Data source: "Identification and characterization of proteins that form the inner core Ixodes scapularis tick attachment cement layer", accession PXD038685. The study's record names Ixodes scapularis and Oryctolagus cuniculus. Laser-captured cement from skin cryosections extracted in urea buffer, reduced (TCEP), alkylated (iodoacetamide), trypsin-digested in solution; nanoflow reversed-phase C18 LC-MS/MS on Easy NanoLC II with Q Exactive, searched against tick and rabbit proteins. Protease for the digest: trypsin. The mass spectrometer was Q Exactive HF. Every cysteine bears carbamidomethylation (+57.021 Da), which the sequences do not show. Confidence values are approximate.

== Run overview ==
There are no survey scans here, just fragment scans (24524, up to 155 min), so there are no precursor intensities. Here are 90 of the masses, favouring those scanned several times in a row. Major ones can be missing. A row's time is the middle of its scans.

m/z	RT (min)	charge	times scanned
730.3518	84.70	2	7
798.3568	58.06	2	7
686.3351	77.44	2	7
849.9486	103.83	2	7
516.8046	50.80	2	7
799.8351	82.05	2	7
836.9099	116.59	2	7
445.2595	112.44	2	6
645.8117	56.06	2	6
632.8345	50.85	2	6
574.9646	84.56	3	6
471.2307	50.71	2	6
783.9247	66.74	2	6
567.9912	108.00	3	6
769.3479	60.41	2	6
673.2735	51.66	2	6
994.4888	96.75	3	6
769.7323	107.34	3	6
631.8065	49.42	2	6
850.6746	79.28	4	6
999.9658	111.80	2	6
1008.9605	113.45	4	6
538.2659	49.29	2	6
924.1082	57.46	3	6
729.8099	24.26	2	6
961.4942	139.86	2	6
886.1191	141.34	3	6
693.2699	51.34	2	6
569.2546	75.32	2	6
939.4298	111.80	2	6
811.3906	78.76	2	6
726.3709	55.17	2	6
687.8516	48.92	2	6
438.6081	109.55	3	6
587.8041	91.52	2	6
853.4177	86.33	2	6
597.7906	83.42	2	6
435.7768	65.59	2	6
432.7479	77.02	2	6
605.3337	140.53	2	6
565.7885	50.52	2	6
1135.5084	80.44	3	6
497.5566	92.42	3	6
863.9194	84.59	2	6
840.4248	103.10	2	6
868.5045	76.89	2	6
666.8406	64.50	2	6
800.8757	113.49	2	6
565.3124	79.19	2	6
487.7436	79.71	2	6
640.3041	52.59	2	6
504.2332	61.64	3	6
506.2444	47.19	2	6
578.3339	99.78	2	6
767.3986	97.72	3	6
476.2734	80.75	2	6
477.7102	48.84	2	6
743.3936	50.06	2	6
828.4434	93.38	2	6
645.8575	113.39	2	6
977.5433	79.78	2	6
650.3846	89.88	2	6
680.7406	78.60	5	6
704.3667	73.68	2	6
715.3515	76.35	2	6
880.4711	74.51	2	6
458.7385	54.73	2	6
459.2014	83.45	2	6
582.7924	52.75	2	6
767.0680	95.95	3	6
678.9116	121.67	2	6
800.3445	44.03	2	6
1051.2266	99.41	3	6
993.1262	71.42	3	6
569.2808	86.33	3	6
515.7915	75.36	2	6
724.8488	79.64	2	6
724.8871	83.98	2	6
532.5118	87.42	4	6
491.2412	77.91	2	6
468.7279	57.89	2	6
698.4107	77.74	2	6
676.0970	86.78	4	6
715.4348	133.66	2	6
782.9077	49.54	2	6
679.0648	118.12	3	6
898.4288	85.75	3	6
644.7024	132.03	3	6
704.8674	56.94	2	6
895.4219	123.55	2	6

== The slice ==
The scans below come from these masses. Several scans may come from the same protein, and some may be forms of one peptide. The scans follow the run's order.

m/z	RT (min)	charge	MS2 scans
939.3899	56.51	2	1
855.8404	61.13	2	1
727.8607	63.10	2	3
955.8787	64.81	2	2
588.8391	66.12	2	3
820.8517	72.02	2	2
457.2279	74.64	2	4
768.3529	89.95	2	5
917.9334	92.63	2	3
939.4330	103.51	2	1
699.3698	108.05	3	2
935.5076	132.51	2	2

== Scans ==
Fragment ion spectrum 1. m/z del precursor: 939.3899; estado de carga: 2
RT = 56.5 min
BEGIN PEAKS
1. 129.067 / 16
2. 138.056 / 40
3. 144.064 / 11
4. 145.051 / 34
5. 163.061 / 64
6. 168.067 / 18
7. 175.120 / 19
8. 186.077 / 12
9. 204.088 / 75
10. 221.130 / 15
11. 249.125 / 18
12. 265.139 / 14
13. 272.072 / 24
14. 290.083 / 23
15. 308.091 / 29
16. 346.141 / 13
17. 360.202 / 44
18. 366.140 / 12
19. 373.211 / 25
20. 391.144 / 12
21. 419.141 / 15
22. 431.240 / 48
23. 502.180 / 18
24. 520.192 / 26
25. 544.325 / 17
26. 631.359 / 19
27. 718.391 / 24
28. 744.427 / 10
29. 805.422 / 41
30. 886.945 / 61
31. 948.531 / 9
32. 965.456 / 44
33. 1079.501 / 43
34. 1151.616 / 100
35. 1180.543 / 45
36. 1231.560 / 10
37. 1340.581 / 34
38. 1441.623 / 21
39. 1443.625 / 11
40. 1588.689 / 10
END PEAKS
Explained peaks: 129.067: internal-AG, 175.120: y_1, 221.130: internal-FT-CO, 249.125: internal-FT, 272.072: b_2-H2O, 290.083: b_2, 360.202: y_3, 419.141: b_3-H2O, 431.240: y_4, 520.192: b_4-H2O, 544.325: y_5, 631.359: y_6, 718.391: y_7, 805.422: y_8, 965.456: y_9, 1079.501: y_10, 1180.543: y_11, 1340.581: y_12, 1441.623: y_13, 1588.689: y_14
What it could be:
- ECFTCTNCSSSLAGQR (confidence 99%)
Source protein: Putative adaptor protein enigma (A0A4D5RB12)

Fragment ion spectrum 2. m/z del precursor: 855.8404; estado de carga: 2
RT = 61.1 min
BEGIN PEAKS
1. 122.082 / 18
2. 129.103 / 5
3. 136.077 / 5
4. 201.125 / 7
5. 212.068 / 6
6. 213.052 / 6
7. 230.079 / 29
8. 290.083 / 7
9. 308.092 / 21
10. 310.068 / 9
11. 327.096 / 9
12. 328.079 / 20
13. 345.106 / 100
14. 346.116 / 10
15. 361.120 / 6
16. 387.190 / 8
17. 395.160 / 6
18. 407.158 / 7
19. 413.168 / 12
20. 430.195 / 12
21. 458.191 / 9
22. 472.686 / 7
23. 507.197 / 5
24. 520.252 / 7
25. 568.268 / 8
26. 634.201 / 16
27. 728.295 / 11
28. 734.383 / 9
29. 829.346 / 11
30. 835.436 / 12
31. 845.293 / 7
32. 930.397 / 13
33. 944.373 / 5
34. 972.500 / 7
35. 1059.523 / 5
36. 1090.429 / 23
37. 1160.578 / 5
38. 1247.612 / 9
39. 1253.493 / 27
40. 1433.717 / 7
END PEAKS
Explained peaks: 129.103: y_1-H2O, 136.077: imm Y, 212.068: b_2-H2O, 213.052: b_2-NH3, 230.079: b_2, 327.096: b_3-H2O, 328.079: b_3-NH3, 345.106: b_3, 387.190: y_3-H2O, 430.195: a_4, 458.191: b_4, 568.268: y_4, 728.295: y_5, 829.346: y_6, 930.397: y_7, 1090.429: y_8, 1253.493: y_9
What it could be:
- DNDIYCTTCYEEK (confidence 99%)
Source protein: Putative adaptor protein enigma (A0A4D5RB12)

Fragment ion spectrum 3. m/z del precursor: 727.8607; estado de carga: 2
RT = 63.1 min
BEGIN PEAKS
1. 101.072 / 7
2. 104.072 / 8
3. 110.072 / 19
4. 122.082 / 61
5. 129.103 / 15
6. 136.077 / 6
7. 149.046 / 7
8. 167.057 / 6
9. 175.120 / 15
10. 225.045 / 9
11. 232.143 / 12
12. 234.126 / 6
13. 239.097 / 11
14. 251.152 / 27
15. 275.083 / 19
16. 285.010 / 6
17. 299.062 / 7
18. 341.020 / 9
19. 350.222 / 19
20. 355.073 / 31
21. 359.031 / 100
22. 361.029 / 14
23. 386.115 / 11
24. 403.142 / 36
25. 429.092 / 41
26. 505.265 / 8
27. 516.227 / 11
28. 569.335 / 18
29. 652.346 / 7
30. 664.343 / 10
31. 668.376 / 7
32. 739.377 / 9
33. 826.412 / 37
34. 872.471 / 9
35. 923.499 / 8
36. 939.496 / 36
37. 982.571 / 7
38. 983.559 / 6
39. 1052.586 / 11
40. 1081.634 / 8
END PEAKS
Explained peaks: 101.072: imm Q, 136.077: imm Y, 175.120: y_1, 275.083: b_2, 386.115: b_3-NH3, 403.142: b_3, 516.227: b_4, 652.346: y_6, 739.377: y_7, 826.412: y_8, 939.496: y_9, 1052.586: y_10
What it could be:
- CNQIISSGGVTYR (confidence 99%)
Source protein: Putative adaptor protein enigma (A0A4D5RB12)

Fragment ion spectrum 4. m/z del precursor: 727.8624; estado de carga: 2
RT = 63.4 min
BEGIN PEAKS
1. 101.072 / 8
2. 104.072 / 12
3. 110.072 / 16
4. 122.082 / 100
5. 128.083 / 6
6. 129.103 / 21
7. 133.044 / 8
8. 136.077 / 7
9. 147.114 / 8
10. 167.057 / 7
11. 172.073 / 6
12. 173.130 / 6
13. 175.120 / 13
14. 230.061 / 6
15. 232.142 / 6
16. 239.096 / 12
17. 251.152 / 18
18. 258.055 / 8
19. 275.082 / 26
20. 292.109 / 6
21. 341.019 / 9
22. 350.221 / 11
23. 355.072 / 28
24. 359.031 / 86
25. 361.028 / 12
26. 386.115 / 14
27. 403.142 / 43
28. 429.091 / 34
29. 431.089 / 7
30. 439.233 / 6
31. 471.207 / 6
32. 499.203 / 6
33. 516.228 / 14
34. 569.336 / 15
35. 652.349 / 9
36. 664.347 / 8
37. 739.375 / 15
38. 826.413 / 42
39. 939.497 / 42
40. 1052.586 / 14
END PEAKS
The same precursor as scan 3 and at about the same time. The peaks in common include scan 3's b_3, b_4, y_1, y_6, y_7, y_8, y_9 and y_10.
Explained peaks: 101.072: imm Q, 133.044: a_1, 136.077: imm Y, 175.120: y_1, 258.055: b_2-NH3, 275.082: b_2, 386.115: b_3-NH3, 403.142: b_3, 439.233: y_3, 499.203: b_4-NH3, 516.228: b_4, 652.349: y_6, 739.375: y_7, 826.413: y_8, 939.497: y_9, 1052.586: y_10
What it could be:
- CNQIISSGGVTYR (confidence 99%)
Source protein: Putative adaptor protein enigma (A0A4D5RB12)

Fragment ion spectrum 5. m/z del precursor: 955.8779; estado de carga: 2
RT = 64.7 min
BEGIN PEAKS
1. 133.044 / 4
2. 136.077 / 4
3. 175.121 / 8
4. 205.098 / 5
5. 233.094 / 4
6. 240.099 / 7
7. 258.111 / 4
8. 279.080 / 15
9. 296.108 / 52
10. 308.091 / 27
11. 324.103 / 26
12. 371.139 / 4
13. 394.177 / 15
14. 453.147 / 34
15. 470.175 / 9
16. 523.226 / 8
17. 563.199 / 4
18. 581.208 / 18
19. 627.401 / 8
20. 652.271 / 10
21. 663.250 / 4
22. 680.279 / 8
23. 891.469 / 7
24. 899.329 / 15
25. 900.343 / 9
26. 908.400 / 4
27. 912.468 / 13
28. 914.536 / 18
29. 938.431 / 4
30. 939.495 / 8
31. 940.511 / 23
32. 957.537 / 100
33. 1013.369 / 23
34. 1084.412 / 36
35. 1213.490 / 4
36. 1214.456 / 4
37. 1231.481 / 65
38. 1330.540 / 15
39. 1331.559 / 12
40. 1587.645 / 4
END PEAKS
Explained peaks: 133.044: a_1, 136.077: imm Y, 240.099: internal-EQ-H2O, 258.111: internal-EQ, 296.108: a_2, 324.103: b_2, 394.177: y_3, 453.147: b_3, 523.226: y_4, 563.199: b_4-H2O, 581.208: b_4, 652.271: y_5, 663.250: b_5-NH3, 680.279: b_5, 899.329: y_7, 1013.369: y_8, 1084.412: y_9, 1213.490: y_10-H2O, 1214.456: y_10-NH3, 1231.481: y_10, 1330.540: y_11, 1587.645: y_13
What it could be:
- CYEQVFANSCEECSK (confidence 99%)
Source protein: Putative adaptor protein enigma (A0A4D5RB12)

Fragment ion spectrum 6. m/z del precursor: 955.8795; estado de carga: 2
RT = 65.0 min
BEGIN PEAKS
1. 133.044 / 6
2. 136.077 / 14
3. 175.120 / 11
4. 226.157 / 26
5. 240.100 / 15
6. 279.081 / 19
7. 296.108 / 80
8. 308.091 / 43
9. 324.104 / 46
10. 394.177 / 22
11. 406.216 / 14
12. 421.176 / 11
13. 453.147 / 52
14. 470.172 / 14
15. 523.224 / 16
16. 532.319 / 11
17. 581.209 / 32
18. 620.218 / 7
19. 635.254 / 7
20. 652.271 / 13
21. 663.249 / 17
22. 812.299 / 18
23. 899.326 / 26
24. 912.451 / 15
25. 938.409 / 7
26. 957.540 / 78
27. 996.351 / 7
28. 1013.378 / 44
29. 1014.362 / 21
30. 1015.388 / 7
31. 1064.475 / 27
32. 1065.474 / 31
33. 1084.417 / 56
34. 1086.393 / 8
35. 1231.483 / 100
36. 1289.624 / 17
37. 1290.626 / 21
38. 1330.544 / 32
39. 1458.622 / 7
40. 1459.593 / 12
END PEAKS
The same precursor as scan 5 and at about the same time. Shared peaks include scan 5's y_3, y_4, y_5, y_7, y_8, y_9, y_10 and y_11.
Explained peaks: 133.044: a_1, 136.077: imm Y, 296.108: a_2, 324.104: b_2, 394.177: y_3, 421.176: internal-YEQ, 453.147: b_3, 523.224: y_4, 581.209: b_4, 652.271: y_5, 663.249: b_5-NH3, 812.299: y_6, 899.326: y_7, 996.351: y_8-NH3, 1013.378: y_8, 1084.417: y_9, 1231.483: y_10, 1330.544: y_11, 1458.622: y_12
What it could be:
- CYEQVFANSCEECSK (confidence 99%)
Source protein: Putative adaptor protein enigma (A0A4D5RB12)

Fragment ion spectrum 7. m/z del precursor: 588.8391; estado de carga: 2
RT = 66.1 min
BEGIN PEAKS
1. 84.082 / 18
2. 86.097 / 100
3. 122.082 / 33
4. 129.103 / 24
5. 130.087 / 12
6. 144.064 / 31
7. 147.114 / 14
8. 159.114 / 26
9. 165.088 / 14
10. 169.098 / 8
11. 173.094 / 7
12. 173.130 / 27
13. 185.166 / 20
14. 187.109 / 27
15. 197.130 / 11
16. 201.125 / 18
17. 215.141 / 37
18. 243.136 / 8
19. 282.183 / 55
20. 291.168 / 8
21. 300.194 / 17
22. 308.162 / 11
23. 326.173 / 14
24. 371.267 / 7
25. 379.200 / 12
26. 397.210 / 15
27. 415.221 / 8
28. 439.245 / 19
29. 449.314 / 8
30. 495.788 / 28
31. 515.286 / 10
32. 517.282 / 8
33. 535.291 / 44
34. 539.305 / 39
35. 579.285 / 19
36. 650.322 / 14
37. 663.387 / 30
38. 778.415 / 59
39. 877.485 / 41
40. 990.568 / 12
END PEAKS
Explained peaks: 84.082: imm K-NH3, 86.097: imm L/I, 129.103: y_1-H2O, 130.087: y_1-NH3, 147.114: y_1, 159.114: a_2, 169.098: b_2-H2O, 173.130: internal-SL-CO, 187.109: b_2, 201.125: internal-SL, 282.183: b_3-H2O, 291.168: y_3, 300.194: b_3, 415.221: internal-SLVD, 439.245: y_8^2, 495.788: y_9^2, 517.282: y_5-H2O, 535.291: y_5, 539.305: y_10^2, 663.387: y_6, 778.415: y_7, 877.485: y_8, 990.568: y_9
What it could be:
- VSLVDKPFGSK (confidence 99%)
Source protein: Putative adaptor protein enigma (A0A4D5RB12)

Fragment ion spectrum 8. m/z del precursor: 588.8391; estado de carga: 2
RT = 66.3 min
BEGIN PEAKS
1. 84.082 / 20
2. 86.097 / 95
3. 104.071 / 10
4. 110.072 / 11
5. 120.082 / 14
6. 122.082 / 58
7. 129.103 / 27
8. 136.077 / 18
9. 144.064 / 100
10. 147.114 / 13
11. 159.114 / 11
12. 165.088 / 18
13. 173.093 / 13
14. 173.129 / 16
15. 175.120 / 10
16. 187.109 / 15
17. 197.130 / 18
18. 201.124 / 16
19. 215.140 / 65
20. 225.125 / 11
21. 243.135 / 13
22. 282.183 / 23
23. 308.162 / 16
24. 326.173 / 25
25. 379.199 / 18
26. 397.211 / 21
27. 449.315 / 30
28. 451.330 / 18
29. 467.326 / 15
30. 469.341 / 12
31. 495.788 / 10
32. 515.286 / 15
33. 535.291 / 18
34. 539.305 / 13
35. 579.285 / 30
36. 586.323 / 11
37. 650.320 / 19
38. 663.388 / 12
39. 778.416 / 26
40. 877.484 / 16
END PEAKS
The same precursor as scan 7 and at about the same time. Recurring here: scan 7's b_2, y_1, y_5, y_6, y_7, y_8, y_9^2 and y_10^2.
Explained peaks: 84.082: imm K-NH3, 86.097: imm L/I, 120.082: imm F, 129.103: y_1-H2O, 147.114: y_1, 159.114: a_2, 187.109: b_2, 282.183: b_3-H2O, 495.788: y_9^2, 535.291: y_5, 539.305: y_10^2, 663.388: y_6, 778.416: y_7, 877.484: y_8
What it could be:
- VSLVDKPFGSK (confidence 99%)
Source protein: Putative adaptor protein enigma (A0A4D5RB12)

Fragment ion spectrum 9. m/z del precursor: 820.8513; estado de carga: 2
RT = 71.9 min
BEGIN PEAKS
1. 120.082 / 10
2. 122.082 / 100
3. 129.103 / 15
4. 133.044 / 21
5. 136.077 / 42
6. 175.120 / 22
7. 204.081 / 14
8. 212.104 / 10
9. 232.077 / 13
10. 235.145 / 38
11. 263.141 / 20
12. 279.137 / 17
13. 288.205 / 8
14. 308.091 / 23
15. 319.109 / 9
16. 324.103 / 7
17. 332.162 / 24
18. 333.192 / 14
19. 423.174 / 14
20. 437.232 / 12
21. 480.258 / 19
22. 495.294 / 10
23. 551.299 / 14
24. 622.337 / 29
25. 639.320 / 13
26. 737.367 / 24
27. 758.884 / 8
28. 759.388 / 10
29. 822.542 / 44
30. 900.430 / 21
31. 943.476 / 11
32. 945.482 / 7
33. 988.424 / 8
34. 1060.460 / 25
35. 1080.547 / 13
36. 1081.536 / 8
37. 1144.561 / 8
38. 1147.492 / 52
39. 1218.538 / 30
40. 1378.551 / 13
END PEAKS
Explained peaks: 120.082: imm F, 133.044: imm C(cam), 136.077: imm Y, 175.120: y_1, 204.081: internal-CA-CO, 232.077: internal-CA, 235.145: a_2, 263.141: b_2, 319.109: internal-CAS, 324.103: internal-YC, 333.192: y_3, 423.174: b_3, 480.258: y_4, 551.299: y_5, 622.337: y_6, 737.367: y_7, 900.430: y_8, 1060.460: y_9, 1147.492: y_10, 1218.538: y_11, 1378.551: y_12
What it could be:
- VYCASCYDAAFASR (confidence 99%)
Source protein: Putative adaptor protein enigma (A0A4D5RB12)

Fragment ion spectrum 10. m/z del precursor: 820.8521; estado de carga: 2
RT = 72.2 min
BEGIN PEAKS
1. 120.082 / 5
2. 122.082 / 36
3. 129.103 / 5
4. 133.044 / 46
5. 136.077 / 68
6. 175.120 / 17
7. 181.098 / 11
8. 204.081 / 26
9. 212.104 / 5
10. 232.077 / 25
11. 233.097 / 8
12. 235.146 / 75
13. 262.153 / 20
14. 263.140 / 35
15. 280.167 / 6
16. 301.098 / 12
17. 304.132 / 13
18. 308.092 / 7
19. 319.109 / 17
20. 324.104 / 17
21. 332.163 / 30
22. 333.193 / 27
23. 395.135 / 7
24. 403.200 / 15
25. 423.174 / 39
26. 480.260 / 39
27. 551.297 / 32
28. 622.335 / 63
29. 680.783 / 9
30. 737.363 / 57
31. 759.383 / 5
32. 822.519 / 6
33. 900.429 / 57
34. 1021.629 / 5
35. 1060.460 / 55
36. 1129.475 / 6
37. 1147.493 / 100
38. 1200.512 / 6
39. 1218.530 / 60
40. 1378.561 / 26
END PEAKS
The same precursor as scan 9 and at about the same time. Recurring here: scan 9's y_5, y_6, y_7, y_8, y_9, y_10, y_11 and y_12.
Explained peaks: 120.082: imm F, 133.044: imm C(cam), 136.077: imm Y, 175.120: y_1, 204.081: internal-CA-CO, 232.077: internal-CA, 235.146: a_2, 262.153: y_2, 263.140: b_2, 301.098: internal-CAS-H2O, 319.109: internal-CAS, 324.104: internal-YC, 333.193: y_3, 423.174: b_3, 480.260: y_4, 551.297: y_5, 622.335: y_6, 680.783: y_12-H2O^2, 737.363: y_7, 900.429: y_8, 1060.460: y_9, 1129.475: y_10-H2O, 1147.493: y_10, 1200.512: y_11-H2O, 1218.530: y_11, 1378.561: y_12
What it could be:
- VYCASCYDAAFASR (confidence 99%)
Source protein: Putative adaptor protein enigma (A0A4D5RB12)

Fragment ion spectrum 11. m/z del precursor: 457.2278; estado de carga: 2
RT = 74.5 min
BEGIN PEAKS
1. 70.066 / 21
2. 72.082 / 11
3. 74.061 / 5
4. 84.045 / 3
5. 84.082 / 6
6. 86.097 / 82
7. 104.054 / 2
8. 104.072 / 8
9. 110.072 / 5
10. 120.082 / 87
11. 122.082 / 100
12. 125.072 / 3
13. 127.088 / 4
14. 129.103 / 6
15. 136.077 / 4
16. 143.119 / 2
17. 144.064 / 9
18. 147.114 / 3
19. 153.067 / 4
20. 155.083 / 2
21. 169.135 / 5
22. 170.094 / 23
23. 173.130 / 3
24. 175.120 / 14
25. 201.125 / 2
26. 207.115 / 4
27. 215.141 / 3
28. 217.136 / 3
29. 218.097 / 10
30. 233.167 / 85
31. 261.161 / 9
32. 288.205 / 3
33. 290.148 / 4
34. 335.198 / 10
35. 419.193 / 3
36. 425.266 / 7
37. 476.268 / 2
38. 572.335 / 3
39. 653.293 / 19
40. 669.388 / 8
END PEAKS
Explained peaks: 84.045: imm E-H2O, 86.097: imm L/I, 120.082: imm F, 173.130: internal-IS-CO, 175.120: y_1, 201.125: internal-IS, 233.167: a_2, 261.161: b_2, 290.148: y_2, 419.193: y_3, 653.293: y_5
What it could be:
- FISFEDR (confidence 90%)
Source protein: Putative adaptor protein enigma (A0A4D5RB12)

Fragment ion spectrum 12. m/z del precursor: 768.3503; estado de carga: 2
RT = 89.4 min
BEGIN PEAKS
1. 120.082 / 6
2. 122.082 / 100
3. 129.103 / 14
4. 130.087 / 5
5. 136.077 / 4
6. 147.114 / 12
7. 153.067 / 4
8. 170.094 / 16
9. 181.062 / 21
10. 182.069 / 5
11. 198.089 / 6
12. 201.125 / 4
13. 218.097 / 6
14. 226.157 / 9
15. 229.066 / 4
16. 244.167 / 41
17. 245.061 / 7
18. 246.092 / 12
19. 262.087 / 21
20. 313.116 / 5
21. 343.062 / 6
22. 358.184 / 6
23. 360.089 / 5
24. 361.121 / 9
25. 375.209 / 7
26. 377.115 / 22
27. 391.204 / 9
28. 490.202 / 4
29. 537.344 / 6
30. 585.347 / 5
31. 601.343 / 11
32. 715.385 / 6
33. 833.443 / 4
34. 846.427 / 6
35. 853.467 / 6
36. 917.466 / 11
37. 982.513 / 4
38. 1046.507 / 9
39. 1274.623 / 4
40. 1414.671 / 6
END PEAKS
Explained peaks: 129.103: y_1-H2O, 130.087: y_1-NH3, 147.114: y_1, 226.157: y_2-H2O, 244.167: y_2, 262.087: b_2, 1274.623: y_11
What it could be:
- CTGNELSIEQCPK (confidence 70%)
Source protein: Neurotrypsin (PRSS12, G1T5T4, Oryctolagus cuniculus), if the peptide is right

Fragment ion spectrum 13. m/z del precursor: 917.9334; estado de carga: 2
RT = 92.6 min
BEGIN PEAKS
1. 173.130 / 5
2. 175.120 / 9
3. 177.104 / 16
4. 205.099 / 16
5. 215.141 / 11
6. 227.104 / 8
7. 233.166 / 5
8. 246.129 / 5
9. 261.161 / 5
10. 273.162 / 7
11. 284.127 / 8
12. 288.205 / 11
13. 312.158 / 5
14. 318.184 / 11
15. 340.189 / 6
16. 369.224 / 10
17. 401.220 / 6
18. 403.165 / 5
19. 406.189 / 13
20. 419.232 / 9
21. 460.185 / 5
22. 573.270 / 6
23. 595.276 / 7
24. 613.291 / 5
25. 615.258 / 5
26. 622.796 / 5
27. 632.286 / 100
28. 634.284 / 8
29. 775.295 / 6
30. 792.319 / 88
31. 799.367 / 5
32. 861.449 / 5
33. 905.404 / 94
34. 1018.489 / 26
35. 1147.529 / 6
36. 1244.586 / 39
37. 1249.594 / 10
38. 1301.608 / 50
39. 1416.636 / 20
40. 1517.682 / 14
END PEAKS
Explained peaks: 175.120: y_1, 177.104: a_2, 205.099: b_2, 215.141: internal-IT, 227.104: internal-PE, 233.166: internal-FI-CO, 261.161: internal-FI, 284.127: internal-GPE, 318.184: b_3, 340.189: internal-PEI, 401.220: b_4-H2O, 406.189: y_3, 419.232: b_4, 573.270: b_6-H2O, 615.258: y_5-NH3, 622.796: y_10^2, 632.286: y_5, 775.295: y_6-NH3, 792.319: y_6, 799.367: b_8-H2O, 905.404: y_7, 1018.489: y_8, 1147.529: y_9, 1244.586: y_10, 1301.608: y_11, 1416.636: y_12, 1517.682: y_13
What it could be:
- GFITDGPEILCPECAR (confidence 99%)
Source protein: Putative adaptor protein enigma (A0A4D5RB12)

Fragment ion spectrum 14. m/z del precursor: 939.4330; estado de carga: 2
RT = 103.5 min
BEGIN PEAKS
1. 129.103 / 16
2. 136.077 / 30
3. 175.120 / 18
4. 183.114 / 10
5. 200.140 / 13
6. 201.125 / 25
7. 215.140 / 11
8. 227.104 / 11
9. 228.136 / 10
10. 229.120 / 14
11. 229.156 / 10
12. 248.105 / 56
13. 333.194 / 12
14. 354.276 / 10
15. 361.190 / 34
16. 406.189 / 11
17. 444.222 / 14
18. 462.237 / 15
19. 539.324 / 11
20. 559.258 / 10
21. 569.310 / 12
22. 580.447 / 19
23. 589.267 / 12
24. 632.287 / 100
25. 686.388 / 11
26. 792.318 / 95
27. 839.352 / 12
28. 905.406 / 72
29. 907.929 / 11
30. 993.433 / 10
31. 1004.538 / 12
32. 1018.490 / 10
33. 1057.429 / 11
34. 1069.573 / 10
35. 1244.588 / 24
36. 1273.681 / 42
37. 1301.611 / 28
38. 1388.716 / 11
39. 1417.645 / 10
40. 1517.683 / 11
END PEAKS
Compared with scan 13, the neutral mass is about 43.00 Da heavier. The peaks in common include scan 13's y_3, y_5, y_6, y_7, y_8, y_10, y_11 and y_13. Moved by the same mass: that scan's b_2 to 248.105, b_3 to 361.190, b_4 to 462.237.
Explained peaks: 175.120: y_1, 215.140: internal-IT, 227.104: internal-PE, 248.105: b_2, 333.194: a_3, 361.190: b_3, 406.189: y_3, 462.237: b_4, 559.258: b_5-H2O, 632.287: y_5, 792.318: y_6, 905.406: y_7, 1018.490: y_8, 1244.588: y_10, 1301.611: y_11, 1517.683: y_13
What it could be:
- [+43.0058]-GFITDGPEILCPECAR (confidence 85%)
Source protein: Putative adaptor protein enigma (A0A4D5RB12)

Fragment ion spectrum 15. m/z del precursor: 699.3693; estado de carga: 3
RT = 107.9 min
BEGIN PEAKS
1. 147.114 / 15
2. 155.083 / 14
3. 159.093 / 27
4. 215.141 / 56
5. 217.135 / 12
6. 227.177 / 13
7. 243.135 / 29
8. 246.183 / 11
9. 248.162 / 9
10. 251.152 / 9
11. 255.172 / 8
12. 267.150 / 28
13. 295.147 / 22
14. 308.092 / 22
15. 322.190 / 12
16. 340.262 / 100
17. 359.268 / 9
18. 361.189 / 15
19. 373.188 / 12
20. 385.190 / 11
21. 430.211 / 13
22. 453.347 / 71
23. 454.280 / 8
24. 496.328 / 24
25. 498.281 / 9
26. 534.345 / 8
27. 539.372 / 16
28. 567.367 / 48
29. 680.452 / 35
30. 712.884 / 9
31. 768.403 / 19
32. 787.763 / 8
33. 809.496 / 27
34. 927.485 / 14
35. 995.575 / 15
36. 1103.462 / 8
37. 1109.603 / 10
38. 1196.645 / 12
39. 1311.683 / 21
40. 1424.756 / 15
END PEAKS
Explained peaks: 147.114: y_1, 155.083: internal-GP, 159.093: imm W, 215.141: a_2, 243.135: b_2, 246.183: y_2, 251.152: internal-HL, 322.190: internal-LAH, 359.268: y_3, 373.188: internal-PFQ, 430.211: internal-GPFQ, 496.328: y_4, 567.367: y_5, 680.452: y_6, 712.884: y_12^2, 768.403: b_7-NH3, 809.496: y_7, 927.485: y_16^2, 995.575: y_8, 1109.603: y_9, 1196.645: y_10, 1311.683: y_11, 1424.756: y_12
What it could be:
- IEGPFQLDSNWELAHLVK (confidence 99%)
Source protein: Proteasome subunit beta type-4 (A0A4D5RKT8)

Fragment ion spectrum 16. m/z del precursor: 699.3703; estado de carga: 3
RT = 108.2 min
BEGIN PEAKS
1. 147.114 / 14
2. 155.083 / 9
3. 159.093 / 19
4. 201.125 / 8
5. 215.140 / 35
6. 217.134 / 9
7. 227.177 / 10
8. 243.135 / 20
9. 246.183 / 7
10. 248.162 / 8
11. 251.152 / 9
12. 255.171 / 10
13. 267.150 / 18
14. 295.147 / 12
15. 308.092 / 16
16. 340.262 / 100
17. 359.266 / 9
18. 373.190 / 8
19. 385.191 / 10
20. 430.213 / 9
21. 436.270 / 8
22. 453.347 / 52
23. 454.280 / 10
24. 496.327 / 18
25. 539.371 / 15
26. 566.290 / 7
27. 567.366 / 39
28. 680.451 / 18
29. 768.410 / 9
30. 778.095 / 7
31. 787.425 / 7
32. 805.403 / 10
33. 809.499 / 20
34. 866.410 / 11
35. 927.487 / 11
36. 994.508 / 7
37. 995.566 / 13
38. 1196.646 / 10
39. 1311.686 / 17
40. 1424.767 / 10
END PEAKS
The same precursor as scan 15 and at about the same time. Shared peaks include that scan's y_5, y_6, y_7, y_8, y_10, y_11, y_12 and y_16^2.
Explained peaks: 147.114: y_1, 155.083: internal-GP, 159.093: imm W, 215.140: a_2, 243.135: b_2, 246.183: y_2, 251.152: internal-HL, 359.266: y_3, 373.190: internal-PFQ, 430.213: internal-GPFQ, 496.327: y_4, 567.366: y_5, 680.451: y_6, 768.410: y_13-NH3^2, 809.499: y_7, 927.487: y_16^2, 995.566: y_8, 1196.646: y_10, 1311.686: y_11, 1424.767: y_12
What it could be:
- IEGPFQLDSNWELAHLVK (confidence 99%)
Source protein: Proteasome subunit beta type-4 (A0A4D5RKT8)

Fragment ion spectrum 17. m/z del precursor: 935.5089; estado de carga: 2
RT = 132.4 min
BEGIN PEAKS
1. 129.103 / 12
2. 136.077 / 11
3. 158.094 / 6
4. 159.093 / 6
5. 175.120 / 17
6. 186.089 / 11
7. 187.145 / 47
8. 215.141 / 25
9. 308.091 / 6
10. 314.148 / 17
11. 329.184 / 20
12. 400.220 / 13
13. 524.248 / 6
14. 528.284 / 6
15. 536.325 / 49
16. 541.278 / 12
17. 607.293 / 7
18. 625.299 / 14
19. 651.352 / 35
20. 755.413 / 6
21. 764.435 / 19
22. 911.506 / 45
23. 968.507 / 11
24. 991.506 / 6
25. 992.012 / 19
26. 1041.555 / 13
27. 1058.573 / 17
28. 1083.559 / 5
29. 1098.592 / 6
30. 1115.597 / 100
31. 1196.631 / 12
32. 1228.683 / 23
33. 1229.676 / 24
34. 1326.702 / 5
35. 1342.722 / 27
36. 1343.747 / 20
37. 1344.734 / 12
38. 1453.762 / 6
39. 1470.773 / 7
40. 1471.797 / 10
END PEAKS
Explained peaks: 158.094: y_1-NH3, 175.120: y_1, 186.089: internal-NA, 187.145: a_2, 215.141: b_2, 314.148: internal-NAQ, 329.184: b_3, 400.220: b_4, 528.284: b_5, 536.325: y_4, 625.299: b_6-NH3, 651.352: y_5, 755.413: b_7, 764.435: y_6, 911.506: y_7, 1041.555: y_8-NH3, 1058.573: y_8, 1115.597: y_9, 1228.683: y_10, 1229.676: y_10 isotope, 1342.722: y_11, 1453.762: y_12-NH3, 1470.773: y_12
What it could be:
- TINAQNLGFFIDTFIR (confidence 90%)
Source protein: Misexpression suppressor of KSR, putative (8035131, B7Q304)

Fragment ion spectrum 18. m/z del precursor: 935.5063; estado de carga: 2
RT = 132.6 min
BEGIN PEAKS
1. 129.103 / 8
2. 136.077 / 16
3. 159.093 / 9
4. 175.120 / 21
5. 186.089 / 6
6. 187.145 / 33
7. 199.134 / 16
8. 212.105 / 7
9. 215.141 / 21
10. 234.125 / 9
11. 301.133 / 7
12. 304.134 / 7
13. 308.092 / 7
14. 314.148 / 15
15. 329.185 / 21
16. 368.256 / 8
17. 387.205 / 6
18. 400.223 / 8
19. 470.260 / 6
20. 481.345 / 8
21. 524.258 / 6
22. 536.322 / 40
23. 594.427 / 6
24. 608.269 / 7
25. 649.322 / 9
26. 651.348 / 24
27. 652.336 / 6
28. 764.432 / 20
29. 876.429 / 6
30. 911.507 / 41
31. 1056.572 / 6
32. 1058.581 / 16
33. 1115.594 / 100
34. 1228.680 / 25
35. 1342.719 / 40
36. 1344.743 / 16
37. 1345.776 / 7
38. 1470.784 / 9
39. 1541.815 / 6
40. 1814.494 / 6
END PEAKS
The same precursor as scan 17 and at about the same time. Shared peaks include scan 17's y_5, y_6, y_7, y_8, y_9, y_10, y_11 and y_12.
Explained peaks: 175.120: y_1, 186.089: internal-NA, 187.145: a_2, 215.141: b_2, 314.148: internal-NAQ, 329.185: b_3, 400.223: b_4, 536.322: y_4, 651.348: y_5, 764.432: y_6, 911.507: y_7, 1058.581: y_8, 1115.594: y_9, 1228.680: y_10, 1342.719: y_11, 1470.784: y_12, 1541.815: y_13
What it could be:
- TINAQNLGFFIDTFIR (confidence 99%)
Source protein: Misexpression suppressor of KSR, putative (8035131, B7Q304)

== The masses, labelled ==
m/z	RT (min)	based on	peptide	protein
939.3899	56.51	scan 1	ECFTCTNCSSSLAGQR	Putative adaptor protein enigma (A0A4D5RB12)
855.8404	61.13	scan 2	DNDIYCTTCYEEK	Putative adaptor protein enigma (A0A4D5RB12)
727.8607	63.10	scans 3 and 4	CNQIISSGGVTYR	Putative adaptor protein enigma (A0A4D5RB12)
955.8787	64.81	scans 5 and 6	CYEQVFANSCEECSK	Putative adaptor protein enigma (A0A4D5RB12)
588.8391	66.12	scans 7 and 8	VSLVDKPFGSK	Putative adaptor protein enigma (A0A4D5RB12)
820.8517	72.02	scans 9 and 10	VYCASCYDAAFASR	Putative adaptor protein enigma (A0A4D5RB12)
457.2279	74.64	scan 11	FISFEDR	Putative adaptor protein enigma (A0A4D5RB12)
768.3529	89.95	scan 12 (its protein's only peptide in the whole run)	CTGNELSIEQCPK (uncertain)	PRSS12, if the peptide is right (rests on one peptide)
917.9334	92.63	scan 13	GFITDGPEILCPECAR	Putative adaptor protein enigma (A0A4D5RB12)
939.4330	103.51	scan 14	[+43.0058]-GFITDGPEILCPECAR	Putative adaptor protein enigma (A0A4D5RB12)
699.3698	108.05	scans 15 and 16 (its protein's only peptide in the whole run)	IEGPFQLDSNWELAHLVK	Proteasome subunit beta type-4 (A0A4D5RKT8) (rests on one peptide)
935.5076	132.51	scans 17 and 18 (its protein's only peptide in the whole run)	TINAQNLGFFIDTFIR	Misexpression suppressor of KSR, putative (B7Q304) (rests on one peptide)

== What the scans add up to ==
- Scans 1, 2, 3, 4, 5, 6, 7, 8, 9, 10, 11, 13 and 14: 8 peptides of Putative adaptor protein enigma (A0A4D5RB12). These scans cover residues 355-369, 397-407, 411-424, 469-481, 489-501, 508-523, 560-566 and 586-601 of its 605 residues.